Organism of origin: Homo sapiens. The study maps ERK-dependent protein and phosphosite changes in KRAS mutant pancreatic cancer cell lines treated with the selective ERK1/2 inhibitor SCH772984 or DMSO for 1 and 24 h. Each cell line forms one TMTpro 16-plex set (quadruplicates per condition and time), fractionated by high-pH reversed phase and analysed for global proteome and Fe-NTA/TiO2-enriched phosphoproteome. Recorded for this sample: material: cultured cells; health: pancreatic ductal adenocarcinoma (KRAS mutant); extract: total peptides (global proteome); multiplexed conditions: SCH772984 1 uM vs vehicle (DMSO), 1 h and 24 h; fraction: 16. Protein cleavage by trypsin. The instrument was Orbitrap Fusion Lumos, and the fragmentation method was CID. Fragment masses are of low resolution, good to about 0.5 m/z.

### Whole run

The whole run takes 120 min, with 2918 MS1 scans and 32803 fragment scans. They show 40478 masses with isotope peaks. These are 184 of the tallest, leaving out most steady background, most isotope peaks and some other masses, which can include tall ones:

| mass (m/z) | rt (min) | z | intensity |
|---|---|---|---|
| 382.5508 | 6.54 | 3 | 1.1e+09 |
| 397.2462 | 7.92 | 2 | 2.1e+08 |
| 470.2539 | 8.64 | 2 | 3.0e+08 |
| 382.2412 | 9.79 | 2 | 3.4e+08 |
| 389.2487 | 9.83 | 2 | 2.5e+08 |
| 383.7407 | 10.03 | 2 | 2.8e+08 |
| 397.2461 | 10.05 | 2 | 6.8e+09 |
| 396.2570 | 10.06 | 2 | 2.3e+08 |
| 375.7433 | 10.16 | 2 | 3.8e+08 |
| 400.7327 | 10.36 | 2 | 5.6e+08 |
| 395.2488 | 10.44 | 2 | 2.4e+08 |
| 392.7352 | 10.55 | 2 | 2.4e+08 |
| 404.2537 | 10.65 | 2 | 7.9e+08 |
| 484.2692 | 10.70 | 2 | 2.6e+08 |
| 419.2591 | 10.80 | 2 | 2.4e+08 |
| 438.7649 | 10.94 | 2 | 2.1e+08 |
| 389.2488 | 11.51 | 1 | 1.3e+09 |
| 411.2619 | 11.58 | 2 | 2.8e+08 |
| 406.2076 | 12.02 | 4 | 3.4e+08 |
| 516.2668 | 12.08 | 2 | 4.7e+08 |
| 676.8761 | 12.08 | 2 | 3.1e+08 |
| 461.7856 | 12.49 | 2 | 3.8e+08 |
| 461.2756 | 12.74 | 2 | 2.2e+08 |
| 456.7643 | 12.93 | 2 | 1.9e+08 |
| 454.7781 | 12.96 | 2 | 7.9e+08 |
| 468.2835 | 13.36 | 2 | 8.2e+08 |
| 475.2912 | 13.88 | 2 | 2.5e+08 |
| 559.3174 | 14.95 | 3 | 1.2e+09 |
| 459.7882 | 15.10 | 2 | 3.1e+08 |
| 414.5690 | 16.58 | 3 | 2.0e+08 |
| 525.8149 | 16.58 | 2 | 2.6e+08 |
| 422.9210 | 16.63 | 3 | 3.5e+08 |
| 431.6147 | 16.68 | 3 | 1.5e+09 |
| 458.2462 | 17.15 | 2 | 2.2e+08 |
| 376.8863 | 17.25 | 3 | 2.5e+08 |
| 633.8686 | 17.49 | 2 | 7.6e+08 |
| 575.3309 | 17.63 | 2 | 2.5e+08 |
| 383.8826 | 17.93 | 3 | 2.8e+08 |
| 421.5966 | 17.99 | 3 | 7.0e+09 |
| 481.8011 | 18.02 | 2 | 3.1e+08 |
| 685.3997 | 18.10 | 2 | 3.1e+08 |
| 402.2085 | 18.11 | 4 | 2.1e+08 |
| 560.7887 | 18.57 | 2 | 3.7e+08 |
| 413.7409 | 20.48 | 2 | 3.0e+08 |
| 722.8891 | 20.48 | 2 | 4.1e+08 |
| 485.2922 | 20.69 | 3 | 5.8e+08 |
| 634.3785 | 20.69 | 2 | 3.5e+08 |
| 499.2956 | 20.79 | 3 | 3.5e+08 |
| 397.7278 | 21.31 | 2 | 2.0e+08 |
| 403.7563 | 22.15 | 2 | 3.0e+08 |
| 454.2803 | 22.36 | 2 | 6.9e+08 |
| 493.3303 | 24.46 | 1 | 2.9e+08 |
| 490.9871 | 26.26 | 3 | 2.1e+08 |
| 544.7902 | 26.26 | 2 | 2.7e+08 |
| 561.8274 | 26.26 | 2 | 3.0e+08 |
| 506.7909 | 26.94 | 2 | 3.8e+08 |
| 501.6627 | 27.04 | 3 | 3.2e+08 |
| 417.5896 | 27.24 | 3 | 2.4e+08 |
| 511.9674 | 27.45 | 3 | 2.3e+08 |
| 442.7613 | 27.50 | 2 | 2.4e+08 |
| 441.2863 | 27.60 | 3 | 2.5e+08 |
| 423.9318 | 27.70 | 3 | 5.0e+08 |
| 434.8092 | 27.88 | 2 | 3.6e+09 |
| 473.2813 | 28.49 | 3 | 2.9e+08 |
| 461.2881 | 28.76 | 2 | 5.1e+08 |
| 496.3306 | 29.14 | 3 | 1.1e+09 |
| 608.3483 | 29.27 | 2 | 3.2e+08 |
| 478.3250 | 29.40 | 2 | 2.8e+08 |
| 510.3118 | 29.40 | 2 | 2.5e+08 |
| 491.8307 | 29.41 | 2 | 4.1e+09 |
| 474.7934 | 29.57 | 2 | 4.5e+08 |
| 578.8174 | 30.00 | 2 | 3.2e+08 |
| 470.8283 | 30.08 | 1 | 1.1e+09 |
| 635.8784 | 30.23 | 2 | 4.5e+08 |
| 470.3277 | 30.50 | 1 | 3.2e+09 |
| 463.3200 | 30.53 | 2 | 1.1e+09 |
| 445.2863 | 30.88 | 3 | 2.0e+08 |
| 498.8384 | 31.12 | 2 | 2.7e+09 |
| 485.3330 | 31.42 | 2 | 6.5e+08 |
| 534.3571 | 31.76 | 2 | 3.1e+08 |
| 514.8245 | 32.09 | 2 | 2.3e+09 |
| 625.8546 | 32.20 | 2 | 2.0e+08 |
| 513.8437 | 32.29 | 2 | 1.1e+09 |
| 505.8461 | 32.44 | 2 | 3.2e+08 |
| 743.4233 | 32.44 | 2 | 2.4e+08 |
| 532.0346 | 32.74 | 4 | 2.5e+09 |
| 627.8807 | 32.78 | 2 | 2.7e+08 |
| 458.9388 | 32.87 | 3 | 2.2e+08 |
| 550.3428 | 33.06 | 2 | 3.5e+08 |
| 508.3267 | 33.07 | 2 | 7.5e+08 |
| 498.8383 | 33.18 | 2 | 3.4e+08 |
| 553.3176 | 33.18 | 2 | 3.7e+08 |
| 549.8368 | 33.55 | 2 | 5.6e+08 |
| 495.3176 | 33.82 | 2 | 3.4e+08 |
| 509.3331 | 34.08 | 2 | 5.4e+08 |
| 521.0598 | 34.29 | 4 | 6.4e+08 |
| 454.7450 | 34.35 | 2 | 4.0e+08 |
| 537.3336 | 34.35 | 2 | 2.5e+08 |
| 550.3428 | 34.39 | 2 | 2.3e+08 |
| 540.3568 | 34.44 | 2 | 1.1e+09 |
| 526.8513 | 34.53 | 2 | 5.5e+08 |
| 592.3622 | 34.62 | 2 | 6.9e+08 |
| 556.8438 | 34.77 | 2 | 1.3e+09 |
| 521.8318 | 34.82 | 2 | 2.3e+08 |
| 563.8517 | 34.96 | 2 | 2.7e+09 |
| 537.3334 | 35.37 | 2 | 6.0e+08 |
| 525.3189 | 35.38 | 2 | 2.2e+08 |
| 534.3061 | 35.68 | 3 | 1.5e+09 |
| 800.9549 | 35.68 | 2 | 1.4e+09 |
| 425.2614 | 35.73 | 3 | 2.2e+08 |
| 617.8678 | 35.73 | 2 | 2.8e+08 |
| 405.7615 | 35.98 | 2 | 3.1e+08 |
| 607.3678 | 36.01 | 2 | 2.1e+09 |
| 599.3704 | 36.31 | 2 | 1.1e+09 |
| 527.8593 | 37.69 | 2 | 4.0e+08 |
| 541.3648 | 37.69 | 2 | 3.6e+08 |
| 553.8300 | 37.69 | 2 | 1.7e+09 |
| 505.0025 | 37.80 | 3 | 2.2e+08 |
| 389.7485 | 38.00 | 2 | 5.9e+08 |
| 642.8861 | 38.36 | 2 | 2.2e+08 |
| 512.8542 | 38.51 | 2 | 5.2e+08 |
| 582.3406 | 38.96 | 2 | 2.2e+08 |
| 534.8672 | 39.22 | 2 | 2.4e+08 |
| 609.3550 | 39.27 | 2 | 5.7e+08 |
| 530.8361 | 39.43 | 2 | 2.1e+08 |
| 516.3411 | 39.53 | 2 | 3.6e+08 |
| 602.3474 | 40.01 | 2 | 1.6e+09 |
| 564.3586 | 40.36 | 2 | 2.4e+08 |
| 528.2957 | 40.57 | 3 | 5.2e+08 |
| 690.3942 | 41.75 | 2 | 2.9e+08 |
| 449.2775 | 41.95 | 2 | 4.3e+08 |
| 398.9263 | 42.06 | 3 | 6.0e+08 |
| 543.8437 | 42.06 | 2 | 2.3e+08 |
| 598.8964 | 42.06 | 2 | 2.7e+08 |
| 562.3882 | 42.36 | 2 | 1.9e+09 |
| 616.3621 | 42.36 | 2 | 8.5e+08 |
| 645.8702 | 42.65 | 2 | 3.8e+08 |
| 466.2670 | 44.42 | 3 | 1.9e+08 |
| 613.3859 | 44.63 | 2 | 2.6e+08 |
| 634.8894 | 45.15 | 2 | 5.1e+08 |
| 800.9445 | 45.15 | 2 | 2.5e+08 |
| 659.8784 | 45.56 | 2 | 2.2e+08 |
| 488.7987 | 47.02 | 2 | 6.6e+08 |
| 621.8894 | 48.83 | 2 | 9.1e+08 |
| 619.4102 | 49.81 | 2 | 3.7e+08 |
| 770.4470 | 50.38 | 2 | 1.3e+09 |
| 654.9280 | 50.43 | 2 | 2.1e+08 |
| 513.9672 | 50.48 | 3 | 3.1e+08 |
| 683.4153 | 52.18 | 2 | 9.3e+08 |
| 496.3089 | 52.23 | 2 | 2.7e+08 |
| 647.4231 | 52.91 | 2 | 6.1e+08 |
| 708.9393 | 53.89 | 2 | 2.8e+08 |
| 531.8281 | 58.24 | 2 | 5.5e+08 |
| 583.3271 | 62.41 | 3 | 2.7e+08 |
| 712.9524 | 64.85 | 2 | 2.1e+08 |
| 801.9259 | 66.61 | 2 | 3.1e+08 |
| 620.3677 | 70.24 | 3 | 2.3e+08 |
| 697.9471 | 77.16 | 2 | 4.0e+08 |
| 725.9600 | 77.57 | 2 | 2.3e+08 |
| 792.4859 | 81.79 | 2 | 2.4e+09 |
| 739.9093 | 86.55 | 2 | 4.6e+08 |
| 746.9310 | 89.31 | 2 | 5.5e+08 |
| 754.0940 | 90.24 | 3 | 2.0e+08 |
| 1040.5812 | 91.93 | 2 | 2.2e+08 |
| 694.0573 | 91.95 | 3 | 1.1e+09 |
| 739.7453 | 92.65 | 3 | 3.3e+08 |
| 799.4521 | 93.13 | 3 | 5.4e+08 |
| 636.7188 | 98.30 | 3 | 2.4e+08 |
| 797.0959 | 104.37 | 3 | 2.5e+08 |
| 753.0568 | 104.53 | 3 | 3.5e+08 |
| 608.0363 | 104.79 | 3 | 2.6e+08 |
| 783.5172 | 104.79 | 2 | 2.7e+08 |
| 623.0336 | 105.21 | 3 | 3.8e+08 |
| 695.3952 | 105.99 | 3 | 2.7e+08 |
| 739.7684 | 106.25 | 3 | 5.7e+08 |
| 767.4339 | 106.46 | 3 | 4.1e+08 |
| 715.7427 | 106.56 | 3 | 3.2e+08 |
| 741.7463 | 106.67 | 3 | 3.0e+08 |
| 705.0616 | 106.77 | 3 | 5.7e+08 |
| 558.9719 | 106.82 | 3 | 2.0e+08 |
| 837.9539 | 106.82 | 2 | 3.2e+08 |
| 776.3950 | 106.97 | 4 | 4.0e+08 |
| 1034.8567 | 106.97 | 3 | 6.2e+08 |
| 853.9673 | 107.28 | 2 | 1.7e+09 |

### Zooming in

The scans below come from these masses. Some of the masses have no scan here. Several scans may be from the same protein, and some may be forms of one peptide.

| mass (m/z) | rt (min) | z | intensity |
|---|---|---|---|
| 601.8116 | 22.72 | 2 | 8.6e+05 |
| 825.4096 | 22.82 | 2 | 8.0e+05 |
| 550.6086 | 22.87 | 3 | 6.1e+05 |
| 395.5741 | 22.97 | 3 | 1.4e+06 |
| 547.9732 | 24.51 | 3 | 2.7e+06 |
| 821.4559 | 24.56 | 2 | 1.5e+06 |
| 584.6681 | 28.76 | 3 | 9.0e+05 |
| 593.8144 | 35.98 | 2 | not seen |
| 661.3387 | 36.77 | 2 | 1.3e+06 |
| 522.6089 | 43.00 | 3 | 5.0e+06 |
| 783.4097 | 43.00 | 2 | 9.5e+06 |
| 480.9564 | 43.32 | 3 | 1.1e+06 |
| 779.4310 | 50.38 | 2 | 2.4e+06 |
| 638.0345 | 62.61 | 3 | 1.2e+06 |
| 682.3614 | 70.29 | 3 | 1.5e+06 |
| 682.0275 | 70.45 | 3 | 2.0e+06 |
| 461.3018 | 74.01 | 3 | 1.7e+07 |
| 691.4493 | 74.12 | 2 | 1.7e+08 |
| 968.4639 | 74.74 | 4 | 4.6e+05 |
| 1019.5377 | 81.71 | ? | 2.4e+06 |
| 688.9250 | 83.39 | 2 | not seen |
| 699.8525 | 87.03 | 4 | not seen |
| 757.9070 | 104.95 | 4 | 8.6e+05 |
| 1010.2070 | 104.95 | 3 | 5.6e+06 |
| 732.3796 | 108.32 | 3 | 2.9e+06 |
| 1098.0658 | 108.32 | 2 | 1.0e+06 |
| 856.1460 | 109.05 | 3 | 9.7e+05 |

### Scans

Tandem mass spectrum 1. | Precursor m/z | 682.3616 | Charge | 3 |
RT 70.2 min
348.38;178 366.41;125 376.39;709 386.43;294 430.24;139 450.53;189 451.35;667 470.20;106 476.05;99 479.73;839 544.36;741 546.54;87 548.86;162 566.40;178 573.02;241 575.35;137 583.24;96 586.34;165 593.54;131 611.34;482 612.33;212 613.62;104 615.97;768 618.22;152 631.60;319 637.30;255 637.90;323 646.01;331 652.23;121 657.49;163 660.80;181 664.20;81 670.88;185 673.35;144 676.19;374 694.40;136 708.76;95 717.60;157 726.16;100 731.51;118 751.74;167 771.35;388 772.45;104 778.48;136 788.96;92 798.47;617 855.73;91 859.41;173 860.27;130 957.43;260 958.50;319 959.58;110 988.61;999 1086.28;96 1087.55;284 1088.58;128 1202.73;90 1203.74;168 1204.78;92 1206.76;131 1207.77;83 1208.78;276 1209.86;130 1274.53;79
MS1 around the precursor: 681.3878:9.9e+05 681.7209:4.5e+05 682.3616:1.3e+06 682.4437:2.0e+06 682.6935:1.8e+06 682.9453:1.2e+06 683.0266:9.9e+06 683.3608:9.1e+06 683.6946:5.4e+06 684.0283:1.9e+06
Putative peptide: [+304.2071]-ELALQVEGEC[+57.0215]C[+57.0215]K[+304.2071] as its M+1 isotope (99%)
From: Probable ATP-dependent RNA helicase DDX43 (DDX43, Q9NXZ2)
Explained peaks:
451.35  y1
611.34  y2
771.35  y3
957.43  y5
593.54  y7^2+
657.49  y8^2+
731.51  b4
859.41  b5
958.50  b6
479.73  b6^2+
1087.55  b7
544.36  b7^2+
573.02  b8^2+
637.30  b9^2+
717.60  b10^2+
676.19  prec-H2O^3+
612.33  y2 13C
772.45  y3 13C
959.58  b6 13C
1088.58  b7 13C

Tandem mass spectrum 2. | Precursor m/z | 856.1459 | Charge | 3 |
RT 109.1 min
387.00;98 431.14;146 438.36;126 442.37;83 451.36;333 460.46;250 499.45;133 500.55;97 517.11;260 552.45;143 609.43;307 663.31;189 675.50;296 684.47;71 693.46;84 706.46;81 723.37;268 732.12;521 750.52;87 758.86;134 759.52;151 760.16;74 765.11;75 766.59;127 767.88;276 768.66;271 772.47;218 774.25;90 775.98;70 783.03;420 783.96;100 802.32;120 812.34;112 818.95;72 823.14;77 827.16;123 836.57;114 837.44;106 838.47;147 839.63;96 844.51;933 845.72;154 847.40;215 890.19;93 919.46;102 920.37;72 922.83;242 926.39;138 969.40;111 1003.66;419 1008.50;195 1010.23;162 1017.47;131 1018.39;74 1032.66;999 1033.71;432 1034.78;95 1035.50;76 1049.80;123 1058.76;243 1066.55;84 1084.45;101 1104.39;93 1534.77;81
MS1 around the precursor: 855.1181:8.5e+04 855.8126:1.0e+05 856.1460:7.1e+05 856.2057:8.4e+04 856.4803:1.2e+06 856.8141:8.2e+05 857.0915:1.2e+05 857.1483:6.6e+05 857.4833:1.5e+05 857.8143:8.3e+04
Putative peptide: [+304.2071]-SPGIIFIPGYLSYMNGTK[+304.2071] (99%)
From: Palmitoyl-protein thioesterase ABHD10, mitochondrial (ABHD10, Q9NUJ1)
Explained peaks:
451.36  y1
552.45  y2
609.43  y3
723.37  y4
1017.47  y6
1534.77  y11
767.88  y11^2+
772.47  b5
919.46  b6
460.46  b6^2+
1032.66  b7
675.50  b10^2+
732.12  b11^2+
922.83  b14^2+
1058.76  b17^2+
706.46  y4-NH3
836.57  y5-H2O
766.59  b12-H2O^2+
1049.80  b17-H2O^2+
920.37  b6 13C
1018.39  y6 13C
1033.71  b7 13C

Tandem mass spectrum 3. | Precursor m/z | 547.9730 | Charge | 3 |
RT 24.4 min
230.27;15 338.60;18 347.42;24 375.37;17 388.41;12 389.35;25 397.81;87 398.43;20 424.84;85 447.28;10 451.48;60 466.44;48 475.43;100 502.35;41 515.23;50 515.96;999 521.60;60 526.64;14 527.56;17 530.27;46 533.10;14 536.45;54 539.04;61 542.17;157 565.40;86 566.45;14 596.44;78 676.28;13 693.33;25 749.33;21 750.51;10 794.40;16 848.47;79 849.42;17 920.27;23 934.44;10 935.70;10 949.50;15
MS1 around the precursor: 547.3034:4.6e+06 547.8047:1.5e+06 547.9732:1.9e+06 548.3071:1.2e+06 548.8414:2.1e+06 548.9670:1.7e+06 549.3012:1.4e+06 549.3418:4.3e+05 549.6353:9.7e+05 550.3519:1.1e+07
Putative peptide: [+304.2071]-NSDGAVTQNK[+304.2071] (99%)
From: Tyrosine-protein phosphatase non-receptor type 12 (PTPN12, Q05209)
Explained peaks:
451.48  y1
565.40  y2
693.33  y3
347.42  y3^2+
397.81  y4^2+
749.33  b5
848.47  b6
424.84  b6^2+
949.50  b7
475.43  b7^2+
596.44  b9^2+
502.35  y7-H2O^2+
466.44  b7-H2O^2+
530.27  b8-H2O^2+
542.17  prec-H2O^3+
566.45  y2 13C
750.51  b5 13C
849.42  b6 13C

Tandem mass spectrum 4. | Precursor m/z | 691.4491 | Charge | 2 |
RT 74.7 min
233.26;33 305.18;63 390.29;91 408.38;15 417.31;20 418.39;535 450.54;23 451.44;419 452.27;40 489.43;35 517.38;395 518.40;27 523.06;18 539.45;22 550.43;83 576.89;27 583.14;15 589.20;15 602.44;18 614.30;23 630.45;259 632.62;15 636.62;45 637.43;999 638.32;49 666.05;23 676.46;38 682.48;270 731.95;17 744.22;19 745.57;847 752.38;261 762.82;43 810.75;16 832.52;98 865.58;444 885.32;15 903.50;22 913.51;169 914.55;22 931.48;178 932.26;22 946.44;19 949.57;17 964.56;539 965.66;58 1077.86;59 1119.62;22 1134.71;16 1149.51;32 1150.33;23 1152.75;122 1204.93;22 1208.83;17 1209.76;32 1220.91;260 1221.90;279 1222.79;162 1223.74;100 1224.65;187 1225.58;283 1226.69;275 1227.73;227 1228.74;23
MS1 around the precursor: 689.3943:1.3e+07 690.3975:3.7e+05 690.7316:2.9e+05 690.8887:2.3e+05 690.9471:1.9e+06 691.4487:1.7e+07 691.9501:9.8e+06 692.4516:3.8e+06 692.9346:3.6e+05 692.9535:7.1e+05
Putative peptide: [+304.2071]-LVLDSVK[+304.2071] (99%)
From: Tubulin-specific chaperone A (TBCA, O75347)
Explained peaks:
451.44  y1
550.43  y2
637.43  y3
752.38  y4
865.58  y5
964.56  y6
418.39  b1
517.38  b2
630.45  b3
745.57  b4
832.52  b5
931.48  b6
913.51  b6-H2O
390.29  a1
489.43  a2
602.44  a3
903.50  a6
682.48  prec-H2O^2+
452.27  y1 13C
518.40  b2 13C
638.32  y3 13C
914.55  b6-H2O 13C
965.66  y6 13C

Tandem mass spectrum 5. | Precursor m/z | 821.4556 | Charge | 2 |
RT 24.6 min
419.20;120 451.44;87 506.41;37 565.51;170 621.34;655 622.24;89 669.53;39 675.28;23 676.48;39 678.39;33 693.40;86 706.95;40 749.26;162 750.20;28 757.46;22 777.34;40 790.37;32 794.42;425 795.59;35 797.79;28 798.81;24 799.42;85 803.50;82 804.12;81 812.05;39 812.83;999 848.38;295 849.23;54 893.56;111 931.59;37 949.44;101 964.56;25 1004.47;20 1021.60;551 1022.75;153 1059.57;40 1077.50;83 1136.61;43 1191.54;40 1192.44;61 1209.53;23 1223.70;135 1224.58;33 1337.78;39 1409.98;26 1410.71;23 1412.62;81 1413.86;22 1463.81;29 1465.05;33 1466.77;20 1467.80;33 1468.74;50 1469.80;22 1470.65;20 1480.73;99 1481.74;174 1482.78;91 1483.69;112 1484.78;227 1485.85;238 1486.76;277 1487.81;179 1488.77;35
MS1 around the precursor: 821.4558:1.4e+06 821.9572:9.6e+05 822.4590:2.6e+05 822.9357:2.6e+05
Same neutral mass as scan 3, at another charge and at about the same time. Recurring here: that scan's b5, b6, b7, y1, y2 and y3.
Putative peptide: [+304.2071]-NSDGAVTQNK[+304.2071] (99%)
From: Tyrosine-protein phosphatase non-receptor type 12 (PTPN12, Q05209)
Explained peaks:
451.44  y1
565.51  y2
693.40  y3
794.42  y4
893.56  y5
964.56  y6
1021.60  y7
1136.61  y8
1223.70  y9
419.20  b1
506.41  b2
621.34  b3
678.39  b4
749.26  b5
848.38  b6
949.44  b7
1077.50  b8
1191.54  b9
777.34  y4-NH3
1004.47  y7-NH3
931.59  b7-H2O
1059.57  b8-H2O
812.83  prec-H2O^2+
622.24  b3 13C
750.20  b5 13C
795.59  y4 13C
849.23  b6 13C
1022.75  y7 13C
1224.58  y9 13C

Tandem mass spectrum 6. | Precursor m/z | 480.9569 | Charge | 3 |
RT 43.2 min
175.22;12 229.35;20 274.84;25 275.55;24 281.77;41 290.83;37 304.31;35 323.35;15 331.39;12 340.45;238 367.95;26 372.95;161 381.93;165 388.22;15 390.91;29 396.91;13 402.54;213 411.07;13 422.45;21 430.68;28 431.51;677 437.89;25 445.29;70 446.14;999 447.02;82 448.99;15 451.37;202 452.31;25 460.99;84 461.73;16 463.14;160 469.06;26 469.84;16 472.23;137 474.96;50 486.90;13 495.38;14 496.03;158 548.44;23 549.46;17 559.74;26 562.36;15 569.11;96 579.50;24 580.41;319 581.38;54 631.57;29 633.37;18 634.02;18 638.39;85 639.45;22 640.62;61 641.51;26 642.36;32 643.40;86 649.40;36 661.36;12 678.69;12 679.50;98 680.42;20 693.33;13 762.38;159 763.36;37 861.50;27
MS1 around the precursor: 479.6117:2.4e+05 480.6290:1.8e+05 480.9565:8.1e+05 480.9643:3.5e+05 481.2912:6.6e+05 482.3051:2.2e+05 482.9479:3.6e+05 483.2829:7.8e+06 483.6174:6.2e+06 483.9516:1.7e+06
Putative peptide: [+304.2071]-EQSIVEK[+304.2071] (55%); or [+304.2071]-TNIEVEK[+304.2071] (35%)
The evidence is split between these peptides.
From: N(6)-adenosine-methyltransferase catalytic subunit METTL3 (METTL3, Q86U44), if the peptide is right
Explained peaks for the first candidate:
451.37  y1
580.41  y2
290.83  y2^2+
679.50  y3
340.45  y3^2+
649.40  b3
762.38  b4
381.93  b4^2+
861.50  b5
431.51  b5^2+
496.03  b6^2+
372.95  b4-H2O^2+
452.31  y1 13C
581.38  y2 13C
680.42  y3 13C
763.36  b4 13C

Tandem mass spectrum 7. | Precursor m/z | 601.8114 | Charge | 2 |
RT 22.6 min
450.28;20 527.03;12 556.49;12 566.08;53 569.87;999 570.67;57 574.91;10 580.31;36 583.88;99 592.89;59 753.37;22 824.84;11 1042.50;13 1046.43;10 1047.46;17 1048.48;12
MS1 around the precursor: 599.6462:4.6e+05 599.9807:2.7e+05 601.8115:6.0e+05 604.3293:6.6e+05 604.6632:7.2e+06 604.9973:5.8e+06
Putative peptide: [+304.2071]-TAM[+15.9949]EFQR (60%)
From: SWI/SNF-related matrix-associated actin-dependent regulator of chromatin subfamily A member 1 (SMARCA1, P28370), if the peptide is right
Explained peaks:
450.28  y3
753.37  b4
592.89  prec-H2O^2+

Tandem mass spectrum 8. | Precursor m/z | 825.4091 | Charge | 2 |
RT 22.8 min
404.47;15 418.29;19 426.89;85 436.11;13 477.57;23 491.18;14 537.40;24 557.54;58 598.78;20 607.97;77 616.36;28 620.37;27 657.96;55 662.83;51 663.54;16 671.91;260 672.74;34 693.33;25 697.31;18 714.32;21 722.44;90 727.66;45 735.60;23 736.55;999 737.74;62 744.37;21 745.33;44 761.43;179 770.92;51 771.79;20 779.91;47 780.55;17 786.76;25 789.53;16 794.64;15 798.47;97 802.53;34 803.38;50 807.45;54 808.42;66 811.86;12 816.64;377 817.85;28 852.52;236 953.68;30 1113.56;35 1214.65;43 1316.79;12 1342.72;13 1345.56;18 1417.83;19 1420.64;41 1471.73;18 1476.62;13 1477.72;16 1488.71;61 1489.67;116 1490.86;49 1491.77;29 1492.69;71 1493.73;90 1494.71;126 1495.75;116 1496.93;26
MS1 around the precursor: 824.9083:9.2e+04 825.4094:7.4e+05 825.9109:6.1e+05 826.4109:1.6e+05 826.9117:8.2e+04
Putative peptide: [+304.2071]-K[+304.2071]DTC[+57.0215]TQEC[+57.0215] (99%)
From: Integrin beta-1 (ITGB1, P05556)
Explained peaks:
537.40  y4
798.47  y6
852.52  b2
953.68  b3
1214.65  b5
671.91  b6^2+
736.55  b7^2+
816.64  prec-H2O^2+

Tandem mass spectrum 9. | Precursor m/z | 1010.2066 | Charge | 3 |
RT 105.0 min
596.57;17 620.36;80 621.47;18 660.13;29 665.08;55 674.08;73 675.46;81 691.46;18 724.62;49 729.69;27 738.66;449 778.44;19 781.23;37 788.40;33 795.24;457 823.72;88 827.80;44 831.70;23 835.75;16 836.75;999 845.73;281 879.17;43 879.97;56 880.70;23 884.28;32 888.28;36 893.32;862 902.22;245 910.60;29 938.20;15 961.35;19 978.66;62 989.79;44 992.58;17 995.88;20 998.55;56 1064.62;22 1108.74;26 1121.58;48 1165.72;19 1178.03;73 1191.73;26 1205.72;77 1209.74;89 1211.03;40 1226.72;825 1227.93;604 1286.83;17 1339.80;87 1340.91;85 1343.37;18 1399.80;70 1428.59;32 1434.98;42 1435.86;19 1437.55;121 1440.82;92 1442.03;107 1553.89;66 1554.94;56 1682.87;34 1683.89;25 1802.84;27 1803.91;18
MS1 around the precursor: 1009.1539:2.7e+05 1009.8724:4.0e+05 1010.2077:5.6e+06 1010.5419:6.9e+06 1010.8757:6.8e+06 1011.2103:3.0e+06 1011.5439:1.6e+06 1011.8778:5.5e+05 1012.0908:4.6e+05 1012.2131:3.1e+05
Putative peptide: [+304.2071]-SLDASTQTTHELTIPNNLIGC[+57.0215]IIGR (99%)
From: Poly(rC)-binding protein 1 (PCBP1, Q15365)
Explained peaks:
675.46  y6
788.40  y7
1226.72  y11
1339.80  y12
1440.82  y13
1553.89  y14
1682.87  y15
910.60  y16^2+
620.36  b3
691.46  b4
778.44  b5
1108.74  b8
1209.74  b9
738.66  b11^2+
795.24  b12^2+
845.73  b13^2+
1802.84  b14
902.22  b14^2+
1064.62  b17^2+
1191.73  b9-H2O
621.47  b3 13C
1340.91  y12 13C
1554.94  y14 13C
1683.89  y15 13C
1803.91  b14 13C

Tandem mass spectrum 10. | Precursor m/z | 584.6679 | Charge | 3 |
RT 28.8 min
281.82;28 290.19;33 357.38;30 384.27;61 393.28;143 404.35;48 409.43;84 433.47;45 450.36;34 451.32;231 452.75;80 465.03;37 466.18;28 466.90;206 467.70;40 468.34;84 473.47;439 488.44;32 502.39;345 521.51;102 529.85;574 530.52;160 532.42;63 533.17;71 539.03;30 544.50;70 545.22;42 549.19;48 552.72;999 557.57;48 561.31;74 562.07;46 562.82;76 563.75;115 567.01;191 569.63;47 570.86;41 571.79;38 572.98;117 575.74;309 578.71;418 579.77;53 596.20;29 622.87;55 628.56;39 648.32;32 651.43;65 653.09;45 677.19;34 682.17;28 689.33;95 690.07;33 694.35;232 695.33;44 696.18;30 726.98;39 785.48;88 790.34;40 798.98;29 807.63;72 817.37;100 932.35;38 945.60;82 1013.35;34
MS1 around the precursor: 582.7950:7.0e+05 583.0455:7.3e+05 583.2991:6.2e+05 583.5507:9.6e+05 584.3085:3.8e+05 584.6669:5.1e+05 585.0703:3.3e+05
Putative peptide: [+304.2071]-QQQQQLDQK[+304.2071] (99%)
From: Protein HIRA (HIRA, P54198)
Explained peaks:
451.32  y1
694.35  y3
404.35  y4^2+
468.34  y5^2+
532.42  y6^2+
689.33  b3
817.37  b4
409.43  b4^2+
945.60  b5
473.47  b5^2+
529.85  b6^2+
578.71  prec-H2O^3+
695.33  y3 13C

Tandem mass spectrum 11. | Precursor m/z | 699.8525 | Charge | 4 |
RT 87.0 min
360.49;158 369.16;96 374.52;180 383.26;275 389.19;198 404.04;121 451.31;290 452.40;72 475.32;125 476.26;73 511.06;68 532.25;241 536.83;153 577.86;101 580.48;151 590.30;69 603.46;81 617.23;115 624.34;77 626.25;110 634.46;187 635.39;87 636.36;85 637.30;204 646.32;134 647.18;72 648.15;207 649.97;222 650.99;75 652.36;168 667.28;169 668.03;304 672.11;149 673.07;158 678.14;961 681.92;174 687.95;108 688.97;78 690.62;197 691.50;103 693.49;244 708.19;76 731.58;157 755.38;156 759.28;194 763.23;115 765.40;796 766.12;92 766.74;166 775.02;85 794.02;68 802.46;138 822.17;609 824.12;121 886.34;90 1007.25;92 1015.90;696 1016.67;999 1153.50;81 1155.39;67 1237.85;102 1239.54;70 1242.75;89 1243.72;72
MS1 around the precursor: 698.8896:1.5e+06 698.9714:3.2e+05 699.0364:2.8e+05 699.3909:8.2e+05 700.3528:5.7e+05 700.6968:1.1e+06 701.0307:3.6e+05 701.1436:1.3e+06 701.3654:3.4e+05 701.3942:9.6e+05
Putative peptide: [+304.2071]-VM[+15.9949]TIPYQPMPASSPVIC[+57.0215]AGGQDR as its M+1 isotope (99%)
From: Poly(rC)-binding protein 1 (PCBP1, Q15365)
Explained peaks:
475.32  y4
532.25  y5
603.46  y6
763.23  y7
536.83  y10^2+
580.48  y11^2+
708.19  y14^2+
822.17  y16^2+
886.34  y17^2+
1015.90  y19^2+
652.36  b3
765.40  b4
1153.50  b7

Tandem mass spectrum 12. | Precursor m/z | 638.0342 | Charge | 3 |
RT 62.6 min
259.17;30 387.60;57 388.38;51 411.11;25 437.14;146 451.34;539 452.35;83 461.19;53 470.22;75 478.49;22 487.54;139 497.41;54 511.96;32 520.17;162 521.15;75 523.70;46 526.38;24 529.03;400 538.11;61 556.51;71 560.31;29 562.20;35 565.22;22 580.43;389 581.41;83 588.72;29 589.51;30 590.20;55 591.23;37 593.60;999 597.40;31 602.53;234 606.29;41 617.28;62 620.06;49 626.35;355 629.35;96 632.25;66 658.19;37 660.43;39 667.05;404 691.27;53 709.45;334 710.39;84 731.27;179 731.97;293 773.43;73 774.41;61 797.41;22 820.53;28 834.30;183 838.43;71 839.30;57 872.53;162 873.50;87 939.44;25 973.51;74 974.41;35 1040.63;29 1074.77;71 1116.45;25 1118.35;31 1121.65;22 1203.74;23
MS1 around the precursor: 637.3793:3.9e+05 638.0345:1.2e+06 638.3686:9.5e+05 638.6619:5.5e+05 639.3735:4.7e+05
Putative peptide: [+304.2071]-QNIIVTTEEEK[+304.2071] (99%)
From: Probable ATP-dependent RNA helicase DDX43 (DDX43, Q9NXZ2)
Explained peaks:
451.34  y1
580.43  y2
709.45  y3
838.43  y4
939.44  y5
470.22  y5^2+
1040.63  y6
660.43  b3
773.43  b4
872.53  b5
437.14  b5^2+
973.51  b6
487.54  b6^2+
1074.77  b7
1203.74  b8
602.53  b8^2+
667.05  b9^2+
820.53  y4-H2O
1121.65  y7-H2O
529.03  b7-H2O^2+
593.60  b8-H2O^2+
731.27  b10^2+ or y10-H2O^2+
452.35  y1 13C
581.41  y2 13C
710.39  y3 13C
873.50  b5 13C
974.41  b6 13C

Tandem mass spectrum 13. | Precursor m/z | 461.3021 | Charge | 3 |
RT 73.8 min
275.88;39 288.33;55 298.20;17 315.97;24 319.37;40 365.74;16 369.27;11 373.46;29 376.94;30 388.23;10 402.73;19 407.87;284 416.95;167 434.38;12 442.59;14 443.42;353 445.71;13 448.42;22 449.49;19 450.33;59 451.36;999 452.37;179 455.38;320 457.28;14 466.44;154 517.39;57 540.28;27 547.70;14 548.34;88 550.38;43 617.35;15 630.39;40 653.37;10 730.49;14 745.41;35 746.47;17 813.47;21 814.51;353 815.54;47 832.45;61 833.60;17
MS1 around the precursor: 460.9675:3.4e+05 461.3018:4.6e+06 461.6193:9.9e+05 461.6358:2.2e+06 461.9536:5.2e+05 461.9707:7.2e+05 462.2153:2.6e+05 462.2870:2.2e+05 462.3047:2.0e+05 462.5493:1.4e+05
Same neutral mass as scan 4, in a different charge state. Shared peaks include scan 4's b2, b3, b4, b5, y1 and y2.
Putative peptide: [+304.2071]-LVLDSVK[+304.2071] (90%); or [+304.2071]-LIVDSVK[+304.2071] (5%)
The evidence is split between these peptides.
From: Tubulin-specific chaperone A (TBCA, O75347)
Explained peaks for the first candidate:
451.36  y1
550.38  y2
275.88  y2^2+
319.37  y3^2+
376.94  y4^2+
517.39  b2
630.39  b3
745.41  b4
373.46  b4^2+
832.45  b5
416.95  b5^2+
466.44  b6^2+
814.51  b5-H2O
407.87  b5-H2O^2+
455.38  prec-H2O^3+
452.37  y1 13C
746.47  b4 13C
815.54  b5-H2O 13C
833.60  b5 13C

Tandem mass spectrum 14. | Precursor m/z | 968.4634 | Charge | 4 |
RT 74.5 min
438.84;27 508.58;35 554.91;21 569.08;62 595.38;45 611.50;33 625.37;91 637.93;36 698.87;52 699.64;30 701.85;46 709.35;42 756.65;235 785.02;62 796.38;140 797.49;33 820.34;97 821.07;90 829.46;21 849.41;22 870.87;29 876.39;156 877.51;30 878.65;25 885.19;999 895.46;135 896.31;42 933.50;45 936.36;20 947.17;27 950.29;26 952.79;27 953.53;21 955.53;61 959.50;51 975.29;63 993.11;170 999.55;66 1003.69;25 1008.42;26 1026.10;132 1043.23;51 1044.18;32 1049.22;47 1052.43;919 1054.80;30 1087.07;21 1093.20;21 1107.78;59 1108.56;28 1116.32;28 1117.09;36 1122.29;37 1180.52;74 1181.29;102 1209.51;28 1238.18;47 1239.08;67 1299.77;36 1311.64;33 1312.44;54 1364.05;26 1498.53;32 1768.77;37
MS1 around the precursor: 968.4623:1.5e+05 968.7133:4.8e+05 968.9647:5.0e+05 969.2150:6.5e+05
Putative peptide: [+304.2071]-C[+57.0215]C[+57.0215]NHPYLFDGAEPGPPYTTDEHIVSNSGK[+304.2071] (99%)
From: SWI/SNF-related matrix-associated actin-dependent regulator of chromatin subfamily A member 1 (SMARCA1, P28370)
Explained peaks:
595.38  y3
709.35  y4
796.38  y5
895.46  y6
637.93  y9^2+
1003.69  y16^2+
1052.43  y17^2+
1180.52  y20^2+
1238.18  y21^2+
1311.64  y22^2+
876.39  b4
438.84  b4^2+
698.87  b8^2+
756.65  b9^2+
785.02  b10^2+
820.34  b11^2+
1768.77  b12
885.19  b12^2+
933.50  b13^2+
993.11  b23^3+
1026.10  b24^3+
625.37  b2 or b7^2+
797.49  y5 13C
896.31  y6 13C

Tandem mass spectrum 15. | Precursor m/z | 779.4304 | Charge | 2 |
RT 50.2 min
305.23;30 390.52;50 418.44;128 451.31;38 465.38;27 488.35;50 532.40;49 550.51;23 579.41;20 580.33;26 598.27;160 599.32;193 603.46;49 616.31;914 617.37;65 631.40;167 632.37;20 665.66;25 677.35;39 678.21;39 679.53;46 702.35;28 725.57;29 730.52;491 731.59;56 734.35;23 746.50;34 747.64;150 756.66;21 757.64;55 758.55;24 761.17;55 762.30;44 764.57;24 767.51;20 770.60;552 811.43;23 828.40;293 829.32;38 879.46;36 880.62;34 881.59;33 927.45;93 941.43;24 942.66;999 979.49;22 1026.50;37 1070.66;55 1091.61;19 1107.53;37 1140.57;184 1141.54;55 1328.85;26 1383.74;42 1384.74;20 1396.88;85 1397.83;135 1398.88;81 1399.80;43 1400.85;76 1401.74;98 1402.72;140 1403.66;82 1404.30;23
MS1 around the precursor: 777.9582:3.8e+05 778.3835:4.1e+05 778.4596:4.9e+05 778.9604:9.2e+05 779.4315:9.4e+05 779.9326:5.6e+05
Putative peptide: [+304.2071]-INVVPDQPSER (99%)
From: UPF0415 protein C7orf25 (C7orf25, Q9BPX7)
Explained peaks:
488.35  y4
616.31  y5
828.40  y7
927.45  y8
1026.50  y9
1140.57  y10
418.44  b1
532.40  b2
631.40  b3
730.52  b4
942.66  b6
1070.66  b7
1383.74  b10
598.27  y5-H2O
599.32  y5-NH3
811.43  y7-NH3
603.46  a3
770.60  prec-H2O^2+
617.37  y5 13C
632.37  b3 13C
731.59  b4 13C
829.32  y7 13C
1141.54  y10 13C
1384.74  b10 13C

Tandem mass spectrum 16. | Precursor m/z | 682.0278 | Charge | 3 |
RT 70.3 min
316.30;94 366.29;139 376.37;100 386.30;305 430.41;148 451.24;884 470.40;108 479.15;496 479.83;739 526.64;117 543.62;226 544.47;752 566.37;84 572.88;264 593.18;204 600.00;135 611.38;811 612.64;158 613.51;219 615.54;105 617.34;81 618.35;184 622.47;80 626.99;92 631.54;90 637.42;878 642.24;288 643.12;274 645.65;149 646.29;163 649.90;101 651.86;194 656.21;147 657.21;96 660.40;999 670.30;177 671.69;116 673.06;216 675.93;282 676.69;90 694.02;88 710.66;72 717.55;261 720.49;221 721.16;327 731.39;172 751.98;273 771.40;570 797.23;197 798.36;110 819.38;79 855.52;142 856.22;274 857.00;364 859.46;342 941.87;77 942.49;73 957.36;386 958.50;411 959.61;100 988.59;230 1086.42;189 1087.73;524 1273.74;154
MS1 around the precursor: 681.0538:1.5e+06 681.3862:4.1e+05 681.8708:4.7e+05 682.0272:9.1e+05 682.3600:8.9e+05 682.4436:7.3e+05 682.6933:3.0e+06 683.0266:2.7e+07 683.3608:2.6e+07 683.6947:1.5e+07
Putative peptide: [+304.2071]-ELALQVEGEC[+57.0215]C[+57.0215]K[+304.2071] (99%)
From: Probable ATP-dependent RNA helicase DDX43 (DDX43, Q9NXZ2)
Explained peaks:
451.24  y1
611.38  y2
771.40  y3
386.30  y3^2+
957.36  y5
1086.42  y6
543.62  y6^2+
593.18  y7^2+
618.35  b3
731.39  b4
859.46  b5
958.50  b6
479.83  b6^2+
544.47  b7^2+
572.88  b8^2+
1273.74  b9
637.42  b9^2+
717.55  b10^2+
675.93  prec-H2O^3+
959.61  b6 13C

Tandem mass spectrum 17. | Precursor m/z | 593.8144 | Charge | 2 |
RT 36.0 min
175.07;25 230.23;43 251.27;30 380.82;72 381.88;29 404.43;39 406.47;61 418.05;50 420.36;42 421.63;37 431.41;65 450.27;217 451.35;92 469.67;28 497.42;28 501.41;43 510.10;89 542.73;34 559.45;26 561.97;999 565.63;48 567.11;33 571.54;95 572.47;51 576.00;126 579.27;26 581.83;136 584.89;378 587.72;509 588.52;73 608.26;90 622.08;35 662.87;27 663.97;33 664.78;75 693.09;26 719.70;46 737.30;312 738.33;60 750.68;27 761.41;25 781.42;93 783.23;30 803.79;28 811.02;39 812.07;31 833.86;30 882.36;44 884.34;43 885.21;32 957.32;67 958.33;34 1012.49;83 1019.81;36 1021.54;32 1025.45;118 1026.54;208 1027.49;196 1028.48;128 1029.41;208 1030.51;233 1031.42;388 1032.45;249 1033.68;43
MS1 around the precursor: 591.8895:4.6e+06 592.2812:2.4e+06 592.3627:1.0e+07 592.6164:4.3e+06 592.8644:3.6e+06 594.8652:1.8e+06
Putative peptide: [+304.2071]-TAMEFQR (85%)
From: SWI/SNF-related matrix-associated actin-dependent regulator of chromatin subfamily A member 1 (SMARCA1, P28370)
Explained peaks:
175.07  y1
450.27  y3
579.27  y4
781.42  y6
608.26  b3
737.30  b4
884.34  b5
1012.49  b6
584.89  prec-H2O^2+
738.33  b4 13C

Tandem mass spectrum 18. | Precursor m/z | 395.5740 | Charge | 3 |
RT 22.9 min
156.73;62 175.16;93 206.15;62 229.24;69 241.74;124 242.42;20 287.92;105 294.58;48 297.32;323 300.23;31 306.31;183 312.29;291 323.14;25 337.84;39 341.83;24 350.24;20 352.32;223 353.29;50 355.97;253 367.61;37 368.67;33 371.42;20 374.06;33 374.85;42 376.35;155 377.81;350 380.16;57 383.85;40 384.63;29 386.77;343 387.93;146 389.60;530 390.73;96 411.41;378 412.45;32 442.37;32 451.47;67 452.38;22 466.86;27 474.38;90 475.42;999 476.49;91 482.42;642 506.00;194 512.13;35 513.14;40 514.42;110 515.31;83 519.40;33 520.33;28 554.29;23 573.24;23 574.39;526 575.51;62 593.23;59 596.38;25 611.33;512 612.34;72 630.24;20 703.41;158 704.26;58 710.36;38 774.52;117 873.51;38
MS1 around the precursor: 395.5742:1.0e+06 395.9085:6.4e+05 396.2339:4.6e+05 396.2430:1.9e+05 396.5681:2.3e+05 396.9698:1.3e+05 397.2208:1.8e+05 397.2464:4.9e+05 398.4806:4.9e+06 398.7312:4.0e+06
Putative peptide: [+304.2071]-AVVEAVHR (99%)
From: Nonsense-mediated mRNA decay factor SMG5 (SMG5, Q9UPR3)
Explained peaks:
175.16  y1
312.29  y2
411.41  y3
482.42  y4
241.74  y4^2+
611.33  y5
306.31  y5^2+
710.36  y6
355.97  y6^2+
376.35  b1
475.42  b2
574.39  b3
287.92  b3^2+
703.41  b4
352.32  b4^2+
774.52  b5
873.51  b6
506.00  b7^2+
389.60  prec-H2O^3+
412.45  y3 13C
476.49  b2 13C
575.51  b3 13C
612.34  y5 13C
704.26  b4 13C

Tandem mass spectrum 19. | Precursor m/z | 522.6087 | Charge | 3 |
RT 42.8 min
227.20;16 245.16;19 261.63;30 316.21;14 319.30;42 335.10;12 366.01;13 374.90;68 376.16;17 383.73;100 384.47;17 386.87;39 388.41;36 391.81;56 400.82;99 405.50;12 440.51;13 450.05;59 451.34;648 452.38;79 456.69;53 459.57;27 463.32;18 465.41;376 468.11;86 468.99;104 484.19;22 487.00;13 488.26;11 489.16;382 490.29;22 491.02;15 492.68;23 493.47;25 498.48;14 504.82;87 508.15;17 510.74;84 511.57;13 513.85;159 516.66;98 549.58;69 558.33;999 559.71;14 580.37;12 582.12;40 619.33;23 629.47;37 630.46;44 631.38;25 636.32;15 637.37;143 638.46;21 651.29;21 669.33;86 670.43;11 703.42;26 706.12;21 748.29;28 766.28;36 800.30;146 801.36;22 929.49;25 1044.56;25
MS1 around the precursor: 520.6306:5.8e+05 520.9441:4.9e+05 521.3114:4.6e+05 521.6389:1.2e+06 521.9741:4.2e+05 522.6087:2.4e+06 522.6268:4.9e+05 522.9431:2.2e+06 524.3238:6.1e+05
Putative peptide: [+304.2071]-YNSMEDAK[+304.2071] (99%)
From: Thioredoxin domain-containing protein 5 (TXNDC5, Q8NBS9)
Explained peaks:
451.34  y1
261.63  y2^2+
637.37  y3
319.30  y3^2+
766.28  y4
383.73  y4^2+
492.68  y6^2+
468.11  b1
582.12  b2
669.33  b3
800.30  b4
400.82  b4^2+
929.49  b5
465.41  b5^2+
1044.56  b6
558.33  b7^2+
619.33  y3-H2O
651.29  b3-H2O
391.81  b4-H2O^2+
513.85  b6-H2O^2+
516.66  prec-H2O^3+
452.38  y1 13C
638.46  y3 13C
670.43  b3 13C
801.36  b4 13C

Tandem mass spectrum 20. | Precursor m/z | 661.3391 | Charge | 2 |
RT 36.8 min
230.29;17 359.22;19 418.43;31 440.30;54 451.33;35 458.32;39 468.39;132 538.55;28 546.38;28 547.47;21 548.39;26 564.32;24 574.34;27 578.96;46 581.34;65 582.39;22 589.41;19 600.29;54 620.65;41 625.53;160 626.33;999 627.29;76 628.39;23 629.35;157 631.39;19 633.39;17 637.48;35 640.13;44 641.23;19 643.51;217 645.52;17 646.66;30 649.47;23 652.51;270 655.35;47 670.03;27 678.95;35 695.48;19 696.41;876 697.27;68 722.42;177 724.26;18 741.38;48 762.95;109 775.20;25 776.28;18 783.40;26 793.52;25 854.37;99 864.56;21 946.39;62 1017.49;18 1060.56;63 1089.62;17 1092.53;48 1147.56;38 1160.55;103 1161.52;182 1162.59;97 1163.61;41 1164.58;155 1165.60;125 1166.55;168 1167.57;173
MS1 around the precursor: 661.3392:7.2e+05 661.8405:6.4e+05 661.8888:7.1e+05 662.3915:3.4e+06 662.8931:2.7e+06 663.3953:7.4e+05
Putative peptide: [+304.2071]-YIDSYNSR (99%)
From: NADH dehydrogenase [ubiquinone] 1 alpha subcomplex assembly factor 3 (NDUFAF3, Q9BU61)
Explained peaks:
626.33  y5
741.38  y6
854.37  y7
468.39  b1
581.34  b2
696.41  b3
783.40  b4
946.39  b5
1060.56  b6
1147.56  b7
359.22  y3-NH3
564.32  b2-NH3
440.30  a1
652.51  prec-H2O^2+
582.39  b2 13C
627.29  y5 13C
697.27  b3 13C

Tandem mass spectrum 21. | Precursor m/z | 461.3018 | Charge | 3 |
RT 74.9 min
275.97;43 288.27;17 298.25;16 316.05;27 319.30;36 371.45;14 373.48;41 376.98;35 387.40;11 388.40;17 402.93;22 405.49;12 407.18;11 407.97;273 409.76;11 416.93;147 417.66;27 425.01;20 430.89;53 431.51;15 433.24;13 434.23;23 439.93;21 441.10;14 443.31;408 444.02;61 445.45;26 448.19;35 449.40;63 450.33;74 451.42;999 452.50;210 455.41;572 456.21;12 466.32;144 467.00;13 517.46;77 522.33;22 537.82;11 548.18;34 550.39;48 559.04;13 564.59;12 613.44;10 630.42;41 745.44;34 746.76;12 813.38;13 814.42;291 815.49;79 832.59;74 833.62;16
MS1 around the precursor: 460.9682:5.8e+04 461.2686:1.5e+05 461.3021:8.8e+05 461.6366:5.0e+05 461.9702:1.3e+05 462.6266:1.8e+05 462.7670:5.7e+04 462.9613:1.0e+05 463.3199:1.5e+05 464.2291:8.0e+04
The same neutral mass as scan 4, at another charge and at about the same time. The peaks in common include scan 4's b2, b3, b4, b5, y1 and y2.
Putative peptide: [+304.2071]-LVLDSVK[+304.2071] (90%); or [+304.2071]-LIVDSVK[+304.2071] (5%)
The evidence is split between these peptides.
From: Tubulin-specific chaperone A (TBCA, O75347)
Explained peaks for the first candidate:
451.42  y1
550.39  y2
319.30  y3^2+
376.98  y4^2+
517.46  b2
630.42  b3
745.44  b4
373.48  b4^2+
832.59  b5
416.93  b5^2+
466.32  b6^2+
814.42  b5-H2O
407.97  b5-H2O^2+
455.41  prec-H2O^3+
452.50  y1 13C
815.49  b5-H2O 13C
833.62  b5 13C

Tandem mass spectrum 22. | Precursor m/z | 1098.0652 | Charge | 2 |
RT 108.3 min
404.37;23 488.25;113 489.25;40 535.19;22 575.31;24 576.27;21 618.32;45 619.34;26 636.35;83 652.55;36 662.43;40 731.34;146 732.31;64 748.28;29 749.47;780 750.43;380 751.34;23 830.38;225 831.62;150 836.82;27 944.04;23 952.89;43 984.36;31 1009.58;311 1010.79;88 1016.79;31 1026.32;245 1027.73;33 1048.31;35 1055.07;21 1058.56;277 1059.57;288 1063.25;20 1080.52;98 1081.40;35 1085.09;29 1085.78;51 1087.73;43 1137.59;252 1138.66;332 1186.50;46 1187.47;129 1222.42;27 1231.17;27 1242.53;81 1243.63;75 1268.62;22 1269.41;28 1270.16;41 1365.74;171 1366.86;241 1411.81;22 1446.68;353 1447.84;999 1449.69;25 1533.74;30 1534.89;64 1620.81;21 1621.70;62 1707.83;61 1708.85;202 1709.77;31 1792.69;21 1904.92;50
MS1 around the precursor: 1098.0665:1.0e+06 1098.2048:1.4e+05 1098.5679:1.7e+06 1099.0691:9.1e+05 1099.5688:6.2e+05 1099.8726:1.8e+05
Putative peptide: [+304.2071]-VMTIPYQPMPASSPVIC[+57.0215] (99%)
From: Poly(rC)-binding protein 1 (PCBP1, Q15365)
Explained peaks:
488.25  y4
575.31  y5
662.43  y6
830.38  y8
1058.56  y10
1186.50  y11
1446.68  y13
404.37  b1
535.19  b2
636.35  b3
749.47  b4
1009.58  b6
1137.59  b7
1365.74  b9
1533.74  b11
1620.81  b12
1707.83  b13
618.32  b3-H2O
731.34  b4-H2O
489.25  y4 13C
732.31  b4-H2O 13C
750.43  b4 13C

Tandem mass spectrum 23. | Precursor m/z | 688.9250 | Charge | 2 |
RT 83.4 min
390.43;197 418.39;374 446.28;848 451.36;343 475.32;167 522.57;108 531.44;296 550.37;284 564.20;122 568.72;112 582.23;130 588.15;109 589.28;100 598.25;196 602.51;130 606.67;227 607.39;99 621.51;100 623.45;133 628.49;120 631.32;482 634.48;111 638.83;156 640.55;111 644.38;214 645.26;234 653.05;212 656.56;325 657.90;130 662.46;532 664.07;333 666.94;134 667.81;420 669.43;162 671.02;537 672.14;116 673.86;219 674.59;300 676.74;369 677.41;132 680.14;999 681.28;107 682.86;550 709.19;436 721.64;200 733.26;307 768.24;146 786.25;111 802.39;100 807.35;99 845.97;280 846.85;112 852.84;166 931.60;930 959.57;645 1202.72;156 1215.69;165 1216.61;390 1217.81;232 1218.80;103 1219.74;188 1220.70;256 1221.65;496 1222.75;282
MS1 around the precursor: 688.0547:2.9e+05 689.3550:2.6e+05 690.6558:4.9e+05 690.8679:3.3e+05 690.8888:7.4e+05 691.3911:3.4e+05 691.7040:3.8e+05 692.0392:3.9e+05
Putative peptide: [+304.2071]-ILIATDLASR (95%)
From: Probable ATP-dependent RNA helicase DDX43 (DDX43, Q9NXZ2)
Explained peaks:
446.28  y4
662.46  y6
733.26  y7
959.57  y9
418.39  b1
531.44  b2
931.60  b6
1202.72  b9
644.38  y6-H2O or b3
680.14  prec-H2O^2+

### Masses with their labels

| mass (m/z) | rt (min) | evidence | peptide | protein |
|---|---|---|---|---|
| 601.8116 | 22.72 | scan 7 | [+304.2071]-TAM[+15.9949]EFQR (uncertain) | SMARCA1, if the peptide is right |
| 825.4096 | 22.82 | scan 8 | [+304.2071]-K[+304.2071]DTC[+57.0215]TQEC[+57.0215] | ITGB1 |
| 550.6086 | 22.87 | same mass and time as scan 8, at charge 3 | [+304.2071]-K[+304.2071]DTC[+57.0215]TQEC[+57.0215] | ITGB1 |
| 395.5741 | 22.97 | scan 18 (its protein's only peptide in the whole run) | [+304.2071]-AVVEAVHR | SMG5 (rests on one peptide) |
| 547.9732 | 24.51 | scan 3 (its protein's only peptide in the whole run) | [+304.2071]-NSDGAVTQNK[+304.2071] | PTPN12 (rests on one peptide) |
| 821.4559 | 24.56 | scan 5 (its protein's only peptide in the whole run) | [+304.2071]-NSDGAVTQNK[+304.2071] | PTPN12 (rests on one peptide) |
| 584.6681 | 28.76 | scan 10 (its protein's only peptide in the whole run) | [+304.2071]-QQQQQLDQK[+304.2071] | HIRA (rests on one peptide) |
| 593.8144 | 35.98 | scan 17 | [+304.2071]-TAMEFQR | SMARCA1 |
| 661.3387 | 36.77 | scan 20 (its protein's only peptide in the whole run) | [+304.2071]-YIDSYNSR | NDUFAF3 (rests on one peptide) |
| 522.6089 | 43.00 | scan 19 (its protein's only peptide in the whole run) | [+304.2071]-YNSMEDAK[+304.2071] | TXNDC5 (rests on one peptide) |
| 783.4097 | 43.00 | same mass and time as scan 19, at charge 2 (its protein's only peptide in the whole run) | [+304.2071]-YNSMEDAK[+304.2071] | TXNDC5 (rests on one peptide) |
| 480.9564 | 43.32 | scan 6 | [+304.2071]-EQSIVEK[+304.2071] (uncertain) | METTL3, if the peptide is right |
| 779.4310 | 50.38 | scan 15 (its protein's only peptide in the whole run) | [+304.2071]-INVVPDQPSER | C7orf25 (rests on one peptide) |
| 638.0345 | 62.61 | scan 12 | [+304.2071]-QNIIVTTEEEK[+304.2071] | DDX43 |
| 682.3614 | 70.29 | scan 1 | [+304.2071]-ELALQVEGEC[+57.0215]C[+57.0215]K[+304.2071] as its M+1 isotope | DDX43 |
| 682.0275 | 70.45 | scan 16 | [+304.2071]-ELALQVEGEC[+57.0215]C[+57.0215]K[+304.2071] | DDX43 |
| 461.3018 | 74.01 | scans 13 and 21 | [+304.2071]-LVLDSVK[+304.2071] | TBCA |
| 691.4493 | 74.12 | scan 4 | [+304.2071]-LVLDSVK[+304.2071] | TBCA |
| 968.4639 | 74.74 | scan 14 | [+304.2071]-C[+57.0215]C[+57.0215]NHPYLFDGAEPGPPYTTDEHIVSNSGK[+304.2071] | SMARCA1 |
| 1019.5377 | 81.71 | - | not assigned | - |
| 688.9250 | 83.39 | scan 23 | [+304.2071]-ILIATDLASR | DDX43 |
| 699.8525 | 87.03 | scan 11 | [+304.2071]-VM[+15.9949]TIPYQPMPASSPVIC[+57.0215]AGGQDR as its M+1 isotope | PCBP1 |
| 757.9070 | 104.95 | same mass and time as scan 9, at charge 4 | [+304.2071]-SLDASTQTTHELTIPNNLIGC[+57.0215]IIGR | PCBP1 |
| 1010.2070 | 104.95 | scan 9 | [+304.2071]-SLDASTQTTHELTIPNNLIGC[+57.0215]IIGR | PCBP1 |
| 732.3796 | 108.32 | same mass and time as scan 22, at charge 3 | [+304.2071]-VMTIPYQPMPASSPVIC[+57.0215] | PCBP1 |
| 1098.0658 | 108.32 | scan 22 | [+304.2071]-VMTIPYQPMPASSPVIC[+57.0215] | PCBP1 |
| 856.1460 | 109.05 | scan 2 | [+304.2071]-SPGIIFIPGYLSYMNGTK[+304.2071] | ABHD10 |

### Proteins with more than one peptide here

- Scans 1, 12, 16 and 23: 3 peptides of Probable ATP-dependent RNA helicase DDX43 (DDX43, Q9NXZ2). These scans cover residues 327-338, 463-473 and 540-549 of its 648 residues.
- Scans 9, 11 and 22: 3 peptides of Poly(rC)-binding protein 1 (PCBP1, Q15365). These scans cover residues 178-200 and 273-297 of its 356 residues.
- Scans 14 and 17: 2 peptides of SWI/SNF-related matrix-associated actin-dependent regulator of chromatin subfamily A member 1 (SMARCA1, P28370). These scans cover residues 459-487 and 996-1002 of its 1042 residues. Scan 7 may belong here too.